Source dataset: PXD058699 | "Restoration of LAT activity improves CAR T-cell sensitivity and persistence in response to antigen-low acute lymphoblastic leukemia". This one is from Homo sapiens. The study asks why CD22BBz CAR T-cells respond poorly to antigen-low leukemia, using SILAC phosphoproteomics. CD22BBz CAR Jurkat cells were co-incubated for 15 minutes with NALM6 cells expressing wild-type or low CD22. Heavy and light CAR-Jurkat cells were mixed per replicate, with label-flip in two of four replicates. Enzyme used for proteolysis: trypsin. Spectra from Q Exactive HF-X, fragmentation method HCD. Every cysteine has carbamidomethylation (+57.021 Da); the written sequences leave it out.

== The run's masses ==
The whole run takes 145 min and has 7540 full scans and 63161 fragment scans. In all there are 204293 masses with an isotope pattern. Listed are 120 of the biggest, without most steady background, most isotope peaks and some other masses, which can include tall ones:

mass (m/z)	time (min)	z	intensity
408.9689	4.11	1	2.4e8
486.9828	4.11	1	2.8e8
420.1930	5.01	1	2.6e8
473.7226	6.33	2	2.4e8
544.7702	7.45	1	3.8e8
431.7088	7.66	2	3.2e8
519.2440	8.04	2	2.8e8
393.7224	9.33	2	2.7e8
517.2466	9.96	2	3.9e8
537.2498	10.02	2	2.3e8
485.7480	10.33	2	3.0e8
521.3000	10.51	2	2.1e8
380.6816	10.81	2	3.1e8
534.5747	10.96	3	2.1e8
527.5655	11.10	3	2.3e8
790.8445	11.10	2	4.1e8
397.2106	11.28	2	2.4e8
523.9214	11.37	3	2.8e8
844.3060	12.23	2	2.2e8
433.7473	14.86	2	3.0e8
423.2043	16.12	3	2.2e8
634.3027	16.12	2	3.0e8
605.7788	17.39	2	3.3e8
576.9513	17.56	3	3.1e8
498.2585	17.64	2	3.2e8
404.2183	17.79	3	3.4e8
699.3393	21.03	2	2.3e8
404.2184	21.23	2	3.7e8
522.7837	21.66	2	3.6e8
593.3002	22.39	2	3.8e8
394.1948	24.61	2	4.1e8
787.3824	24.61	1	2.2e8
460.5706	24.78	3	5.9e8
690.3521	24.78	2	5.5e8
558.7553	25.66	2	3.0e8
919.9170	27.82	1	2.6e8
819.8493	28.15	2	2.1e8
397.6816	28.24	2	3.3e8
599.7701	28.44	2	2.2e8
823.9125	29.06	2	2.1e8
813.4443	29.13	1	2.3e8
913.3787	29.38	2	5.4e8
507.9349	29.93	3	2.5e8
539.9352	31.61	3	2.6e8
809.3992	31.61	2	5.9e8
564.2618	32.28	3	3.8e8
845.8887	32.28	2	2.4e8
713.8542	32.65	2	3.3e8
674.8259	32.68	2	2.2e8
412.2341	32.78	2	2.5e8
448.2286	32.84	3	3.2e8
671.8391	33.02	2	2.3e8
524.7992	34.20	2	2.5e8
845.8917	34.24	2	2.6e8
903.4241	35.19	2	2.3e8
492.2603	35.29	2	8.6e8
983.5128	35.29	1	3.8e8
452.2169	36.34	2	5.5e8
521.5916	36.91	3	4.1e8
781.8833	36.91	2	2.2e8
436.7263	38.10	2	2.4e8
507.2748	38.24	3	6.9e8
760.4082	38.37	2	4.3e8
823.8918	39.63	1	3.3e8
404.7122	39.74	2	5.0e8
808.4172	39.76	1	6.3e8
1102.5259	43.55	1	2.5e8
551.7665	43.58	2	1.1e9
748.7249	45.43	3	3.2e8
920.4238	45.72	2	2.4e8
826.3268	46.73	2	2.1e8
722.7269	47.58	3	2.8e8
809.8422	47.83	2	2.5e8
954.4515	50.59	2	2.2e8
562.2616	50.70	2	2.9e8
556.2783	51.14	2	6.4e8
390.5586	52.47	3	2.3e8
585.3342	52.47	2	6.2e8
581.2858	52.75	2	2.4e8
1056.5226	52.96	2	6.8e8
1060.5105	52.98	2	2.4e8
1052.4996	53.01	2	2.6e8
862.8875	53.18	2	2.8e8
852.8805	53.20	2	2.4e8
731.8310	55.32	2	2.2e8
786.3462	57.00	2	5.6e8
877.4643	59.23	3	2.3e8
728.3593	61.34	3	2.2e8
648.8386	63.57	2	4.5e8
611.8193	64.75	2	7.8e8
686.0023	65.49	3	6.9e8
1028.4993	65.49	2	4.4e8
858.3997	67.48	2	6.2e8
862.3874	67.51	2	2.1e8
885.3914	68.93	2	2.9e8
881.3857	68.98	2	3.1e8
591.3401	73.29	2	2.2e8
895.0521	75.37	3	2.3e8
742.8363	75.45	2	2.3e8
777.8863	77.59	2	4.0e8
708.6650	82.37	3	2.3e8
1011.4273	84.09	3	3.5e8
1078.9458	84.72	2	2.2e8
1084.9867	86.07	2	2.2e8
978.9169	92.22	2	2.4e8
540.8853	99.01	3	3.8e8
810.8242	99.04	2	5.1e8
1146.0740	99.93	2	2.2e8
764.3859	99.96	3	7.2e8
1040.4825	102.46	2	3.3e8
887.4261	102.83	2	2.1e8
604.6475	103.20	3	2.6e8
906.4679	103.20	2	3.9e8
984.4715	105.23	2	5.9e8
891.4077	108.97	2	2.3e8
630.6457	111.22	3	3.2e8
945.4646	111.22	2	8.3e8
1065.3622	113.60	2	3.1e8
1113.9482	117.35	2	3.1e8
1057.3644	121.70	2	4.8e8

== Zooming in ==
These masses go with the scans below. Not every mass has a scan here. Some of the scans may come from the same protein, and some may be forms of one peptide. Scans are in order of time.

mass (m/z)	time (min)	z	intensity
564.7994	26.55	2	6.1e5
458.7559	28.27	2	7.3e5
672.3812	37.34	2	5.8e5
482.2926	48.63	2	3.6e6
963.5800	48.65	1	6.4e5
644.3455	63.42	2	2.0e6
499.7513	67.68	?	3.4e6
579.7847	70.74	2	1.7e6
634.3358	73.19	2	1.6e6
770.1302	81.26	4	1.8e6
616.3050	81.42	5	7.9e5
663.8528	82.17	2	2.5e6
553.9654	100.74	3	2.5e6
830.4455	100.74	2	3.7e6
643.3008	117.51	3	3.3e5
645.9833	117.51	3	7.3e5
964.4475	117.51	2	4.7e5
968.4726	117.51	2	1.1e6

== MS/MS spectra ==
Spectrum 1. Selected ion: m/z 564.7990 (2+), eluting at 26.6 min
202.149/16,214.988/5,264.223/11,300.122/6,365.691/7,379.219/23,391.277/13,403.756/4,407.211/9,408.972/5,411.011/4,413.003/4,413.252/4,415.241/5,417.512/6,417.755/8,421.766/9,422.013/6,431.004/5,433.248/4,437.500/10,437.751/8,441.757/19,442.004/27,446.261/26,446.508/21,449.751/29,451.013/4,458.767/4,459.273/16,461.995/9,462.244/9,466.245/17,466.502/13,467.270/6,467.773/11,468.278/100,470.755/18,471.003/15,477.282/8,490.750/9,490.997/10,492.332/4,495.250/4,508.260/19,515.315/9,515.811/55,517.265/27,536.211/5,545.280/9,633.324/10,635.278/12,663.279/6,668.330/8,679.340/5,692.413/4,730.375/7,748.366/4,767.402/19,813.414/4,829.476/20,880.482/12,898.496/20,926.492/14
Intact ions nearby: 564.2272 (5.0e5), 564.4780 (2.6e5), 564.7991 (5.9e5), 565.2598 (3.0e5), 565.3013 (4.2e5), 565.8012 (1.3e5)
Possible identities:
* K[Label:2H(4)]S[Phospho]HEAEVLK[Label:2H(4)] - 0.99
Protein: Stathmin (STMN1, P16949)
Peak assignments: 264.22: y2 | 492.33: y4 | 692.41: y6 | 829.48: y7 | 415.24: y7²⁺ | 300.12: b2 | 898.50: y8-H3PO4 | 449.75: y8-H3PO4²⁺ | 202.15: b2-H3PO4 | 668.33: b6-H3PO4 | 767.40: b7-H3PO4 | 880.48: b8-H3PO4 | 515.81: prec-H3PO4²⁺

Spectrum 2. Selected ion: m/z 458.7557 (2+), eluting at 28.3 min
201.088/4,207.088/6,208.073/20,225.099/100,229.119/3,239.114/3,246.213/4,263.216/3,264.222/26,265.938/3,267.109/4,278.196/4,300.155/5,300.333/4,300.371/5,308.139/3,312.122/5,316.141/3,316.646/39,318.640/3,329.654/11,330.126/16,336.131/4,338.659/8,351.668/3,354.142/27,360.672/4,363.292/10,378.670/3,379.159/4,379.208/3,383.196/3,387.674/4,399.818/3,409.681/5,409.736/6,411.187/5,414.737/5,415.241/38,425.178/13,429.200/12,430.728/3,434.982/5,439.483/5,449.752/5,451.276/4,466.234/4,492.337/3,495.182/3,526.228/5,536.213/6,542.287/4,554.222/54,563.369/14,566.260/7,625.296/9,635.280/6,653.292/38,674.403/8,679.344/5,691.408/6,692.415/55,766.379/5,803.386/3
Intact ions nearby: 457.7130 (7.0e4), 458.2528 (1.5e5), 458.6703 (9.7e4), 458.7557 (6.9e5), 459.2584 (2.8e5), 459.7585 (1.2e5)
Against scan 1, the neutral mass is about 212.09 Da lighter. The peaks in common include that scan's y2, y4, y6 and y7²⁺.
Possible identities:
* SHEAEVLK[Label:2H(4)] - 0.99
Protein: Stathmin (STMN1, P16949)
Peak assignments: 264.22: y2 | 363.29: y3 | 492.34: y4 | 563.37: y5 | 692.42: y6 | 415.24: y7²⁺ | 225.10: b2 | 354.14: b3 | 425.18: b4 | 554.22: b5 | 653.29: b6 | 766.38: b7 | 246.21: y2-H2O | 674.40: y6-H2O | 207.09: b2-H2O | 336.13: b3-H2O | 536.21: b5-H2O | 635.28: b6-H2O | 526.23: a5 | 625.30: a6 | 449.75: prec-H2O²⁺ | 201.09: internal EA | 229.12: internal EV | 239.11: internal HE-CO | 267.11: internal HE | 300.16: internal AEV | 429.20: internal EAEV

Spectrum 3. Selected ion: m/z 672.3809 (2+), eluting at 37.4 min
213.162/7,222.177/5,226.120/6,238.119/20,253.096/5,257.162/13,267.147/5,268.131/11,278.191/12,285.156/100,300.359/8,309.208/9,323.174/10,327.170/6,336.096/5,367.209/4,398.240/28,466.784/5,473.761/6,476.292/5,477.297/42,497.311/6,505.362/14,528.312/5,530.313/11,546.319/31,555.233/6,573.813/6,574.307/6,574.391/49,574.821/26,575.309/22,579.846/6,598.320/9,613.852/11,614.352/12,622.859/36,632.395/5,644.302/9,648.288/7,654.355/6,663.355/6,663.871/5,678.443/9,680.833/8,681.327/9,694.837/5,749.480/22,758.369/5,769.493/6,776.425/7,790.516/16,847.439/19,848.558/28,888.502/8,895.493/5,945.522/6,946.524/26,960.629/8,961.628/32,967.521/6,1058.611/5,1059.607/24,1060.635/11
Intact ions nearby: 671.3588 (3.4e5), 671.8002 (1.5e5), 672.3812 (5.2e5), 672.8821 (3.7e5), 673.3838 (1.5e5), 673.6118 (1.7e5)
Possible identities:
* NAVIVAK[Label:2H(4)]S[Phospho]PASAK[Label:2H(4)] - 0.99
Protein: Phosphoribosyl pyrophosphate synthase-associated protein 2 (PRPSAP2, O60256)
Peak assignments: 222.18: y2 | 309.21: y3 | 477.30: y5 | 644.30: y6 | 776.43: y7 | 847.44: y8 | 946.52: y9 | 473.76: y9²⁺ | 1059.61: y10 | 530.31: y10²⁺ | 579.85: y11²⁺ | 285.16: b3 | 398.24: b4 | 497.31: b5 | 546.32: y6-H3PO4 | 678.44: y7-H3PO4 | 749.48: y8-H3PO4 | 848.56: y9-H3PO4 | 961.63: y10-H3PO4 | 267.15: b3-H2O | 268.13: b3-NH3 | 769.49: b8-H3PO4 | 257.16: a3 | 663.87: prec-NH3²⁺ | 213.16: internal VI | 327.17: internal PASA | 336.10: internal S[Phospho]PA

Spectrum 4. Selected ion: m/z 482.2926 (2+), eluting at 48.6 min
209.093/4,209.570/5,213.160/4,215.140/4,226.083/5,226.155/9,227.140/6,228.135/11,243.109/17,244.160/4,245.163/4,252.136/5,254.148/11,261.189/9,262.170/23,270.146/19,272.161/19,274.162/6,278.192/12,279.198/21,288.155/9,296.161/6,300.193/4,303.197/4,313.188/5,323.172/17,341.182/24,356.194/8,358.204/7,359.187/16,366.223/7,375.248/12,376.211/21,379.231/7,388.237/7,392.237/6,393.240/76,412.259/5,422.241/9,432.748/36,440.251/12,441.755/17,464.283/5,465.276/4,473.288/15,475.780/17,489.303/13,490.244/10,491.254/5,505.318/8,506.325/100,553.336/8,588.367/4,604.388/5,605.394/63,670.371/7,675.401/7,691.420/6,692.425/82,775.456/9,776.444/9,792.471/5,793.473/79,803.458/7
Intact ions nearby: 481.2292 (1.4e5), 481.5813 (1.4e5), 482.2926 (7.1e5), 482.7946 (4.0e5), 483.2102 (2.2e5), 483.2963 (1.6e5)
Possible identities:
* GLTSVINQK[Label:2H(4)] - 0.99
Protein: L-lactate dehydrogenase B chain (LDHB, P07195)
Peak assignments: 279.20: y2 | 393.24: y3 | 506.33: y4 | 605.39: y5 | 303.20: y5²⁺ | 692.43: y6 | 793.47: y7 | 272.16: b3 | 262.17: y2-NH3 | 376.21: y3-NH3 | 588.37: y5-NH3 | 675.40: y6-NH3 | 775.46: y7-H2O | 776.44: y7-NH3 | 388.24: y7-H2O²⁺ | 254.15: b3-H2O | 341.18: b4-H2O | 440.25: b5-H2O | 553.34: b6-H2O | 473.29: prec-H2O²⁺ | 213.16: internal VI | 215.14: internal LT | 228.14: internal IN | 243.11: internal NQ | 270.15: internal TSV-H2O | 288.16: internal TSV | 300.19: internal SVI | 356.19: internal INQ

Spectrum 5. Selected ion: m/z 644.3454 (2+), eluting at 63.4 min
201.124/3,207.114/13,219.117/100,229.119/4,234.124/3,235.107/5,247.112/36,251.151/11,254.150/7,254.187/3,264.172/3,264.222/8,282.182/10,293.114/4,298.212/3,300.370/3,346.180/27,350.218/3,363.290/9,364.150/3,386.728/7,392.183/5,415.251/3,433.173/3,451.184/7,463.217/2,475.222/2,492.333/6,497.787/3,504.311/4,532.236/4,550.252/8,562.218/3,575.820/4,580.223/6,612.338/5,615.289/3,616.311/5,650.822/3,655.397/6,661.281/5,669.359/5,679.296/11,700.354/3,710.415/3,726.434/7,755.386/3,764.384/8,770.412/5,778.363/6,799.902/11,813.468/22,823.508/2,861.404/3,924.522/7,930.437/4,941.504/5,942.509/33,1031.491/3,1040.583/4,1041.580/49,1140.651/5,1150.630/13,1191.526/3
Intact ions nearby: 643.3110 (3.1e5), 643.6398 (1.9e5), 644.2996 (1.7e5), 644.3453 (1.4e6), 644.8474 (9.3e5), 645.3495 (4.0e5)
Possible identities:
* M[Oxidation]VVESAYEVIK[Label:2H(4)] - 0.99
Protein: L-lactate dehydrogenase B chain (LDHB, P07195)
Peak assignments: 264.22: y2 | 363.29: y3 | 492.33: y4 | 655.40: y5 | 726.43: y6 | 813.47: y7 | 942.51: y8 | 1041.58: y9 | 1140.65: y10 | 247.11: b2 | 346.18: b3 | 475.22: b4 | 282.18: b3-CH4SO | 861.40: b8-CH4SO | 219.12: a2 | 201.12: internal VE-CO | 207.11: internal AY-CO | 229.12: internal VE | 235.11: internal AY | 293.11: internal YE | 364.15: internal AYE | 392.18: internal YEV | 451.18: internal ESAY | 463.22: internal AYEV

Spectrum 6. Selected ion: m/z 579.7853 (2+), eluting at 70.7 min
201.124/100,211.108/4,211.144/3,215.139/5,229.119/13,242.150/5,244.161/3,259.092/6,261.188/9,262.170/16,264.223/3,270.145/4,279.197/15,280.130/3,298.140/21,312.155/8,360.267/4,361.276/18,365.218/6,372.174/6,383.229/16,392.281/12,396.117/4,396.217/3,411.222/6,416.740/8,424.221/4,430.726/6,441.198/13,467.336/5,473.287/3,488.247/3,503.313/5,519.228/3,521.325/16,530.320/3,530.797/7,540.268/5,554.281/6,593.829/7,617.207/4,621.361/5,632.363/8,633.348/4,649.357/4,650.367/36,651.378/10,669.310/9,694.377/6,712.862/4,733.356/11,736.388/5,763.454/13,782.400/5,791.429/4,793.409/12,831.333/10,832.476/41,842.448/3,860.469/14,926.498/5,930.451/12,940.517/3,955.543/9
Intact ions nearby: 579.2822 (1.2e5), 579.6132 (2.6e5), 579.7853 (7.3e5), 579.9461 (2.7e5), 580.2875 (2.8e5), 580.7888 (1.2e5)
Possible identities:
* DLS[Phospho]LEEIQK[Label:2H(4)] - 0.99
Protein: Stathmin (STMN1, P16949) (or a close relative)
Peak assignments: 279.20: y2 | 392.28: y3 | 521.33: y4 | 650.37: y5 | 763.45: y6 | 930.45: y7 | 229.12: b2 | 396.12: b3 | 261.19: y2-H2O | 262.17: y2-NH3 | 503.31: y4-H2O | 632.36: y5-H2O | 832.48: y7-H3PO4 | 416.74: y7-H3PO4²⁺ | 473.29: y8-H3PO4²⁺ | 211.11: b2-H2O | 298.14: b3-H3PO4 | 411.22: b4-H3PO4 | 540.27: b5-H3PO4 | 669.31: b6-H3PO4 | 782.40: b7-H3PO4 | 201.12: a2 | 530.80: prec-H3PO4²⁺ | 242.15: internal IQ | 259.09: internal EE

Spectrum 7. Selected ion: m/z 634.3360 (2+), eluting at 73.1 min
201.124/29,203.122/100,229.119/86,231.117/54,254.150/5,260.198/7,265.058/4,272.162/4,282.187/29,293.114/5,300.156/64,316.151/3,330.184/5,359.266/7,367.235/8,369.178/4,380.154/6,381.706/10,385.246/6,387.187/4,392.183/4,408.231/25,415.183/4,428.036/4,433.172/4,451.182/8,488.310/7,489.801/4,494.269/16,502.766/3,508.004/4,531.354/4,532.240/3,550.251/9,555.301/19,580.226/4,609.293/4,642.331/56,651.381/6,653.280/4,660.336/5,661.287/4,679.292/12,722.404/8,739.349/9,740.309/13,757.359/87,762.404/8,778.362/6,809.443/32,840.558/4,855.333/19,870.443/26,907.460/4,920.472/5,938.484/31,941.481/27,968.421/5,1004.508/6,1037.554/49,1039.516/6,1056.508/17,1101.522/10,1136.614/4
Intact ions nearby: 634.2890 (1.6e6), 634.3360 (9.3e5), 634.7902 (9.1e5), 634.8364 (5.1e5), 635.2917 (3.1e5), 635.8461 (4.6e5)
Possible identities:
* MVVESAYEVIK - 0.99
Protein: L-lactate dehydrogenase B chain (LDHB, P07195)
Peak assignments: 260.20: y2 | 359.27: y3 | 488.31: y4 | 651.38: y5 | 722.40: y6 | 809.44: y7 | 938.48: y8 | 1037.55: y9 | 1136.61: y10 | 231.12: b2 | 330.18: b3 | 920.47: y8-H2O | 203.12: a2 | 316.15: internal VES | 387.19: internal VESA | 392.18: internal YEV | 451.18: internal ESAY

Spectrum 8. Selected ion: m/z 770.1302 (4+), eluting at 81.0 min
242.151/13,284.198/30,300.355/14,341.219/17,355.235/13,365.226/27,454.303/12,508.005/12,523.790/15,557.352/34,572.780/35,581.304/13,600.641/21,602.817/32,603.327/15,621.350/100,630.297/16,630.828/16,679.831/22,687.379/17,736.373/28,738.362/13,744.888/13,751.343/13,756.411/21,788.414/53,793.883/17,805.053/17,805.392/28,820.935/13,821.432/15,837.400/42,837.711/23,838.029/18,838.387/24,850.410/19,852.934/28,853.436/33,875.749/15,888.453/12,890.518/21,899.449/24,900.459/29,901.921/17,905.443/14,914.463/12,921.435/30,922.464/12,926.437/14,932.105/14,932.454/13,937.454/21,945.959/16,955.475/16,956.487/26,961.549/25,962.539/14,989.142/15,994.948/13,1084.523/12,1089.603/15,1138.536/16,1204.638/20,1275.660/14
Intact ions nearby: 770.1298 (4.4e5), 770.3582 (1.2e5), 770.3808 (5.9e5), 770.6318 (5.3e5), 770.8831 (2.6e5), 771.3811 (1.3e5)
Possible identities:
* LGIAVIHGEAQDAESDLVDGR[Label:13C(6)]HS[Phospho]PPM[Oxidation]VR[Label:13C(6)] - 0.99
Protein: Phosphoribosyl pyrophosphate synthase-associated protein 2 (PRPSAP2, O60256)
Peak assignments: 621.35: y5 | 572.78: y9²⁺ | 630.30: y10²⁺ | 679.83: y11²⁺ | 736.37: y12²⁺ | 793.88: y13²⁺ | 837.40: y14²⁺ | 901.92: y15²⁺ | 994.95: y17²⁺ | 837.71: y22³⁺ | 932.11: y25³⁺ | 284.20: b3 | 355.24: b4 | 454.30: b5 | 890.52: b9 | 961.55: b10 | 1089.60: b11 | 1204.64: b12 | 602.82: b12²⁺ | 1275.66: b13 | 557.35: y5-CH4SO | 523.79: y9-H3PO4²⁺ | 581.30: y10-H3PO4²⁺ | 687.38: y12-H3PO4²⁺ | 744.89: y13-H3PO4²⁺ | 788.41: y14-H3PO4²⁺ | 852.93: y15-H3PO4²⁺ | 888.45: y16-H3PO4²⁺ | 945.96: y17-H3PO4²⁺ | 1138.54: y21-H3PO4²⁺ | 242.15: internal GIA | 341.22: internal GIAV | 853.44: y15-H3PO4²⁺ isotope

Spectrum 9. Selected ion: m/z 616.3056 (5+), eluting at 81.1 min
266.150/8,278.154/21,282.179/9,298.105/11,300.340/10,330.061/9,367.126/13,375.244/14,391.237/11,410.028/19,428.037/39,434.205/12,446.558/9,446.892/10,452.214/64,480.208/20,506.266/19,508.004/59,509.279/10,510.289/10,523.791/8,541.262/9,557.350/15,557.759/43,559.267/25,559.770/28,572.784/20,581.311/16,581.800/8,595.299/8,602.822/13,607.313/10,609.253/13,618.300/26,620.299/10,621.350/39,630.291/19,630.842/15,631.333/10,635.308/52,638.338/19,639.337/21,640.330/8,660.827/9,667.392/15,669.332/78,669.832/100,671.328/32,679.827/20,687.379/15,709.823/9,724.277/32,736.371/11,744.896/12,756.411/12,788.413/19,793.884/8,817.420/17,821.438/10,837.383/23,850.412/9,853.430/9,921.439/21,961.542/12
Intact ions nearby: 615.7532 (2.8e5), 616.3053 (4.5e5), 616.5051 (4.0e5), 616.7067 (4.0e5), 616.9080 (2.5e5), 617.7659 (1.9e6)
Same neutral mass as scan 8, at another charge and at about the same time. Shared peaks include that scan's b10, b12²⁺, y5, y9²⁺, y10²⁺, y11²⁺, y12²⁺ and y13²⁺.
Possible identities:
* LGIAVIHGEAQDAESDLVDGR[Label:13C(6)]HS[Phospho]PPM[Oxidation]VR[Label:13C(6)] - 0.90
Protein: Phosphoribosyl pyrophosphate synthase-associated protein 2 (PRPSAP2, O60256)
Peak assignments: 621.35: y5 | 572.78: y9²⁺ | 630.29: y10²⁺ | 679.83: y11²⁺ | 736.37: y12²⁺ | 793.88: y13²⁺ | 961.54: b10 | 602.82: b12²⁺ | 638.34: b13²⁺ | 557.35: y5-CH4SO | 523.79: y9-H3PO4²⁺ | 581.31: y10-H3PO4²⁺ | 630.84: y11-H3PO4²⁺ | 687.38: y12-H3PO4²⁺ | 744.90: y13-H3PO4²⁺ | 788.41: y14-H3PO4²⁺

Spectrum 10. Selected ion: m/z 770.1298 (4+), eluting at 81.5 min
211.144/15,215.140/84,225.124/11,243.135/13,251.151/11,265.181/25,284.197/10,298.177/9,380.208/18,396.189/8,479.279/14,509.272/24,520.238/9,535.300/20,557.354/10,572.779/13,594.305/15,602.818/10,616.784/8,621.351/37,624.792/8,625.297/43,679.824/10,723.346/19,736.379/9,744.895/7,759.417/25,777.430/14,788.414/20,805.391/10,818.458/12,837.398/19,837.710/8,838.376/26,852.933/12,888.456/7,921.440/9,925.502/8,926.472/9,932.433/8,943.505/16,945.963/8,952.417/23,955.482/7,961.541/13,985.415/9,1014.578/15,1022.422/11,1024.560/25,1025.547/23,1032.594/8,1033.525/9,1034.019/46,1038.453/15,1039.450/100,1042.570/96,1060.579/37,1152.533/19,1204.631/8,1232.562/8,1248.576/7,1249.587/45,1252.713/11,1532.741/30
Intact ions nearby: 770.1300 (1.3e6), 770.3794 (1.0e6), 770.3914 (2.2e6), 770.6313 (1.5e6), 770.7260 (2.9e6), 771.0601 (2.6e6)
Same neutral mass as scan 9, at another charge and at about the same time. Shared peaks include scan 9's b10, b12²⁺, y5, y9²⁺, y11²⁺ and y12²⁺.
Possible identities:
* LGIAVIHGEAQDAESDLVDGR[Label:13C(6)]HS[Phospho]PPM[Oxidation]VR[Label:13C(6)] - 0.90
Protein: Phosphoribosyl pyrophosphate synthase-associated protein 2 (PRPSAP2, O60256)
Peak assignments: 621.35: y5 | 572.78: y9²⁺ | 679.82: y11²⁺ | 736.38: y12²⁺ | 837.40: y14²⁺ | 625.30: y16³⁺ | 837.71: y22³⁺ | 284.20: b3 | 961.54: b10 | 1204.63: b12 | 602.82: b12²⁺ | 557.35: y5-CH4SO | 744.90: y13-H3PO4²⁺ | 788.41: y14-H3PO4²⁺ | 852.93: y15-H3PO4²⁺ | 888.46: y16-H3PO4²⁺ | 945.96: y17-H3PO4²⁺ | 594.31: b12-NH3²⁺

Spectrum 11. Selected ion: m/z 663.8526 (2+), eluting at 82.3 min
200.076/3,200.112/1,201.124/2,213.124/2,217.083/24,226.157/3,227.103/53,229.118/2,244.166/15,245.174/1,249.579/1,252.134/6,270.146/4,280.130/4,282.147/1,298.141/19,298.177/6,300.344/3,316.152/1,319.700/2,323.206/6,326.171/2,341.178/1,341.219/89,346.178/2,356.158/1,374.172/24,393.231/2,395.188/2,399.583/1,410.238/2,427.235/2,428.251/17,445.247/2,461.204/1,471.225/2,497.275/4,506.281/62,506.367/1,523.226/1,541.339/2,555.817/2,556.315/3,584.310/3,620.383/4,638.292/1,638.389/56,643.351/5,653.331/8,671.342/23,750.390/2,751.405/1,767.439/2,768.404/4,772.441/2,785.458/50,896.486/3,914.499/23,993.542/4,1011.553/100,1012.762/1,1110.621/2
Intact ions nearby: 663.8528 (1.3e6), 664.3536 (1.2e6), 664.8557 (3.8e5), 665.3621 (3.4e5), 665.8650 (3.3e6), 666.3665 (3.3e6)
Possible identities:
* ESVPEFPLSPPK - 0.99
Protein: Stathmin (STMN1, P16949)
Peak assignments: 244.17: y2 | 341.22: y3 | 428.25: y4 | 541.34: y5 | 638.39: y6 | 319.70: y6²⁺ | 785.46: y7 | 393.23: y7²⁺ | 914.50: y8 | 1011.55: y9 | 506.28: y9²⁺ | 1110.62: y10 | 555.82: y10²⁺ | 217.08: b2 | 316.15: b3 | 226.16: y2-H2O | 323.21: y3-H2O | 410.24: y4-H2O | 620.38: y6-H2O | 767.44: y7-H2O | 896.49: y8-H2O | 993.54: y9-H2O | 497.28: y9-H2O²⁺ | 298.14: b3-H2O | 201.12: internal LS | 227.10: internal PE | 282.15: internal SPP | 298.18: internal PLS | 326.17: internal VPE | 356.16: internal PEF-H2O | 374.17: internal PEF | 445.25: internal FPLS | 471.23: internal PEFP | 584.31: internal PEFPL | 671.34: internal PEFPLS

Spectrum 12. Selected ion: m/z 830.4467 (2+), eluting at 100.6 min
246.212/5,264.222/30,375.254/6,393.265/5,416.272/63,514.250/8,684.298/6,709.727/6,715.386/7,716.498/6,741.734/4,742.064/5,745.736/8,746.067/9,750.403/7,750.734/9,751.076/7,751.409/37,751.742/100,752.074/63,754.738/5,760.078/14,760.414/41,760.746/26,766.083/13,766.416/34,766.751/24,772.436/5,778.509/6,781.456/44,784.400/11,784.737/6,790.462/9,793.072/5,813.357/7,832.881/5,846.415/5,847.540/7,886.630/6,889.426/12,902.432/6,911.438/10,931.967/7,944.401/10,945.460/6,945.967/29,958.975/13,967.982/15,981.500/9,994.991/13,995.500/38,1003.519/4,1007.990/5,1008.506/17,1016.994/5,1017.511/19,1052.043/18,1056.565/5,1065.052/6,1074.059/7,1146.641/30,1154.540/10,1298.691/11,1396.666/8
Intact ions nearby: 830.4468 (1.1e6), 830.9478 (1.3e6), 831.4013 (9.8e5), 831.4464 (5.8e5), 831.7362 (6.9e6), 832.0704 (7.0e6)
Possible identities:
* GR[Label:13C(6)]LT[Phospho]PSDMPLLELK[Label:2H(4)] - 0.90
Protein: Activating signal cointegrator 1 complex subunit 2 (ASCC2, Q9H1I8)
Peak assignments: 264.22: y2 | 393.27: y3 | 1146.64: y10 | 514.25: b4 | 813.36: b7 | 944.40: b8 | 1154.54: b10 | 1396.67: b12 | 246.21: y2-H2O | 375.25: y3-H2O | 416.27: b4-H3PO4 | 715.39: b7-H3PO4 | 1056.57: b10-H3PO4 | 1298.69: b12-H3PO4 | 781.46: prec-H3PO4²⁺

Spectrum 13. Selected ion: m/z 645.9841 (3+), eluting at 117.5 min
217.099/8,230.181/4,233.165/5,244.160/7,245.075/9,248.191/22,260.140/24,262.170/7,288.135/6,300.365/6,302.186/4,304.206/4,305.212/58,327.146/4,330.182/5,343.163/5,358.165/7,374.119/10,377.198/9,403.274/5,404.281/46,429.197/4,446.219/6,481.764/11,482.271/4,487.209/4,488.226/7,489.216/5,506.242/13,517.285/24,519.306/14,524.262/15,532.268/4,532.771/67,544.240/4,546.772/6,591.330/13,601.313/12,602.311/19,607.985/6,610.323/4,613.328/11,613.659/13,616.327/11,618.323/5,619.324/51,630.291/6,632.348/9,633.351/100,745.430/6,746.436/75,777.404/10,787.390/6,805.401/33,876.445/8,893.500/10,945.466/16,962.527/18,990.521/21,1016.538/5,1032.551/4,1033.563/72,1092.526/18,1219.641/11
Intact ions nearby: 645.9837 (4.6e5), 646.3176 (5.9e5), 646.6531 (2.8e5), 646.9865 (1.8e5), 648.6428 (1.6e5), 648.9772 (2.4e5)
Possible identities:
* K[Label:2H(4)]EDELWAS[Phospho]FLNDVGPK[Label:2H(4)] - 0.99
Protein: Craniofacial development protein 1 (CFDP1, Q9UEE9)
Peak assignments: 248.19: y2 | 305.21: y3 | 404.28: y4 | 519.31: y5 | 633.35: y6 | 746.44: y7 | 893.50: y8 | 262.17: b2 | 377.20: b3 | 506.24: b4 | 619.32: b5 | 805.40: b6 | 876.45: b7 | 230.18: y2-H2O | 616.33: y6-NH3 | 962.53: y9-H3PO4 | 481.76: y9-H3PO4²⁺ | 1033.56: y10-H3PO4 | 517.29: y10-H3PO4²⁺ | 1219.64: y11-H3PO4 | 610.32: y11-H3PO4²⁺ | 244.16: b2-H2O | 488.23: b4-H2O | 489.22: b4-NH3 | 601.31: b5-H2O | 787.39: b6-H2O | 945.47: b8-H3PO4 | 1092.53: b9-H3PO4 | 546.77: b9-H3PO4²⁺ | 591.33: a5 | 777.40: a6 | 613.33: prec-H3PO4³⁺ | 245.08: internal ED | 343.16: internal LND | 374.12: internal EDE | 544.24: internal DELW | 613.66: prec-H3PO4³⁺ isotope

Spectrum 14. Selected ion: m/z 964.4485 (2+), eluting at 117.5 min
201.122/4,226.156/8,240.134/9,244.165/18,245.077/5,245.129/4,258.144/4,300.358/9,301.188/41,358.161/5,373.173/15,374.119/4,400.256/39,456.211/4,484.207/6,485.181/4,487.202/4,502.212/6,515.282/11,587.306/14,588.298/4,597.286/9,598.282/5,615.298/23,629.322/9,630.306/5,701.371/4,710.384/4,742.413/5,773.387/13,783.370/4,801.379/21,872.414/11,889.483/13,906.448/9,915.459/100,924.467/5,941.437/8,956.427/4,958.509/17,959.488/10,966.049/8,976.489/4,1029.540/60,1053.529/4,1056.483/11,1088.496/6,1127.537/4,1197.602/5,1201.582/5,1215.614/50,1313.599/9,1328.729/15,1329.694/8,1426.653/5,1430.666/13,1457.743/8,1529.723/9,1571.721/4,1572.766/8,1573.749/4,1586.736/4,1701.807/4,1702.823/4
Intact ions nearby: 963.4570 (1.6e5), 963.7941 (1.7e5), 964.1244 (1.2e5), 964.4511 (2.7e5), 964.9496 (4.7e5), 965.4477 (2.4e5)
Possible identities:
* KEDELWAS[Phospho]FLNDVGPK - 0.99
Protein: Craniofacial development protein 1 (CFDP1, Q9UEE9)
Peak assignments: 244.17: y2 | 301.19: y3 | 400.26: y4 | 515.28: y5 | 629.32: y6 | 742.41: y7 | 889.48: y8 | 1056.48: y9 | 1313.60: y11 | 1426.65: y12 | 258.14: b2 | 373.17: b3 | 502.21: b4 | 615.30: b5 | 801.38: b6 | 872.41: b7 | 226.16: y2-H2O | 958.51: y9-H3PO4 | 1029.54: y10-H3PO4 | 1215.61: y11-H3PO4 | 1457.74: y13-H3PO4 | 1572.77: y14-H3PO4 | 1701.81: y15-H3PO4 | 240.13: b2-H2O | 484.21: b4-H2O | 485.18: b4-NH3 | 597.29: b5-H2O | 598.28: b5-NH3 | 783.37: b6-H2O | 941.44: b8-H3PO4 | 1088.50: b9-H3PO4 | 1201.58: b10-H3PO4 | 1430.67: b12-H3PO4 | 1529.72: b13-H3PO4 | 1586.74: b14-H3PO4 | 587.31: a5 | 773.39: a6 | 915.46: prec-H3PO4²⁺ | 245.08: internal ED | 358.16: internal DEL | 374.12: internal EDE | 487.20: internal EDEL | 1702.82: y15-H3PO4 isotope

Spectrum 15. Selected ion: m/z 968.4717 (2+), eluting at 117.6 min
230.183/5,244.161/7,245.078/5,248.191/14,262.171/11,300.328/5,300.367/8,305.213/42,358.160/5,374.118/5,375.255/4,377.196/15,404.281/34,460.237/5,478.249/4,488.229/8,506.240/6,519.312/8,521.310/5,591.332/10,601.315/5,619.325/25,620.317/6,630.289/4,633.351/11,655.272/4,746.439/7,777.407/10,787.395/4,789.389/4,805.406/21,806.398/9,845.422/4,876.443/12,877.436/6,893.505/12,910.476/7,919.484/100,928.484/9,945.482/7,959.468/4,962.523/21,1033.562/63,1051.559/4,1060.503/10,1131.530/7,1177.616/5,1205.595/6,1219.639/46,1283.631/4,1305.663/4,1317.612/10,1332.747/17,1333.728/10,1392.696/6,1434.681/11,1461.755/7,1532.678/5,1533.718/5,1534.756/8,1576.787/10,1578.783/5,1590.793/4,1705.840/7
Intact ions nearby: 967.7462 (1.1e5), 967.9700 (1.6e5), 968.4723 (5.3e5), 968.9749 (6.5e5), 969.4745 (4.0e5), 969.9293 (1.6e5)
The same neutral mass as scan 13, at another charge and at about the same time. The peaks in common include that scan's b7, y2, y3, y4, y5, y6, y7 and y8.
Possible identities:
* K[Label:2H(4)]EDELWAS[Phospho]FLNDVGPK[Label:2H(4)] - 0.99
Protein: Craniofacial development protein 1 (CFDP1, Q9UEE9)
Peak assignments: 248.19: y2 | 305.21: y3 | 404.28: y4 | 519.31: y5 | 633.35: y6 | 746.44: y7 | 893.51: y8 | 1060.50: y9 | 1131.53: y10 | 1317.61: y11 | 262.17: b2 | 377.20: b3 | 506.24: b4 | 619.33: b5 | 805.41: b6 | 876.44: b7 | 1532.68: b12 | 230.18: y2-H2O | 962.52: y9-H3PO4 | 1033.56: y10-H3PO4 | 1219.64: y11-H3PO4 | 1461.76: y13-H3PO4 | 1576.79: y14-H3PO4 | 1705.84: y15-H3PO4 | 244.16: b2-H2O | 488.23: b4-H2O | 601.32: b5-H2O | 787.40: b6-H2O | 1434.68: b12-H3PO4 | 1590.79: b14-H3PO4 | 478.25: a4 | 591.33: a5 | 777.41: a6 | 919.48: prec-H3PO4²⁺ | 959.47: prec-H2O²⁺ | 245.08: internal ED | 358.16: internal DEL | 374.12: internal EDE

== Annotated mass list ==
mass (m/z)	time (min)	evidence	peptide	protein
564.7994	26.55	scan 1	K[Label:2H(4)]S[Phospho]HEAEVLK[Label:2H(4)]	STMN1
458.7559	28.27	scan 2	SHEAEVLK[Label:2H(4)]	STMN1
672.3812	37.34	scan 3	NAVIVAK[Label:2H(4)]S[Phospho]PASAK[Label:2H(4)]	PRPSAP2
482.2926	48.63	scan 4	GLTSVINQK[Label:2H(4)]	LDHB
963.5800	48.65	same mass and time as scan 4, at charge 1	GLTSVINQK[Label:2H(4)]	LDHB
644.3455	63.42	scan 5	M[Oxidation]VVESAYEVIK[Label:2H(4)]	LDHB
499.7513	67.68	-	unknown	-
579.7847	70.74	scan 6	DLS[Phospho]LEEIQK[Label:2H(4)]	STMN1 (or a close relative)
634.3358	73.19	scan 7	MVVESAYEVIK	LDHB
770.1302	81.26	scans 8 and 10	LGIAVIHGEAQDAESDLVDGR[Label:13C(6)]HS[Phospho]PPM[Oxidation]VR[Label:13C(6)]	PRPSAP2
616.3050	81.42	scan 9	LGIAVIHGEAQDAESDLVDGR[Label:13C(6)]HS[Phospho]PPM[Oxidation]VR[Label:13C(6)]	PRPSAP2
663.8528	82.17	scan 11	ESVPEFPLSPPK	STMN1
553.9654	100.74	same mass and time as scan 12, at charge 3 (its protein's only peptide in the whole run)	GR[Label:13C(6)]LT[Phospho]PSDMPLLELK[Label:2H(4)]	ASCC2 (rests on one peptide)
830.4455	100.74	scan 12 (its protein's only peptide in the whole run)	GR[Label:13C(6)]LT[Phospho]PSDMPLLELK[Label:2H(4)]	ASCC2 (rests on one peptide)
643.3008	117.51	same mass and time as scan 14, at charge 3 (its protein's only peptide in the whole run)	KEDELWAS[Phospho]FLNDVGPK	CFDP1 (rests on one peptide)
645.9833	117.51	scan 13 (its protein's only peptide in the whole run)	K[Label:2H(4)]EDELWAS[Phospho]FLNDVGPK[Label:2H(4)]	CFDP1 (rests on one peptide)
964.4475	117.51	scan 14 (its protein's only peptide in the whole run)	KEDELWAS[Phospho]FLNDVGPK	CFDP1 (rests on one peptide)
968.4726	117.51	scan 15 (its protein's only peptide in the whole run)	K[Label:2H(4)]EDELWAS[Phospho]FLNDVGPK[Label:2H(4)]	CFDP1 (rests on one peptide)

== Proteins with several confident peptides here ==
- Scans 1, 2, 6 and 11: 4 peptides of Stathmin (STMN1, P16949). These scans cover residues 30-41, 44-52 and 62-70 of its 149 residues. 1 of the peptides could also come from a close relative.
- Scans 3, 8, 9 and 10: 2 peptides of Phosphoribosyl pyrophosphate synthase-associated protein 2 (PRPSAP2, O60256). These scans cover residues 182-194 and 205-232 of its 369 residues.
- Scans 4, 5 and 7: 2 peptides of L-lactate dehydrogenase B chain (LDHB, P07195). These scans cover residues 234-244 and 300-308 of its 334 residues.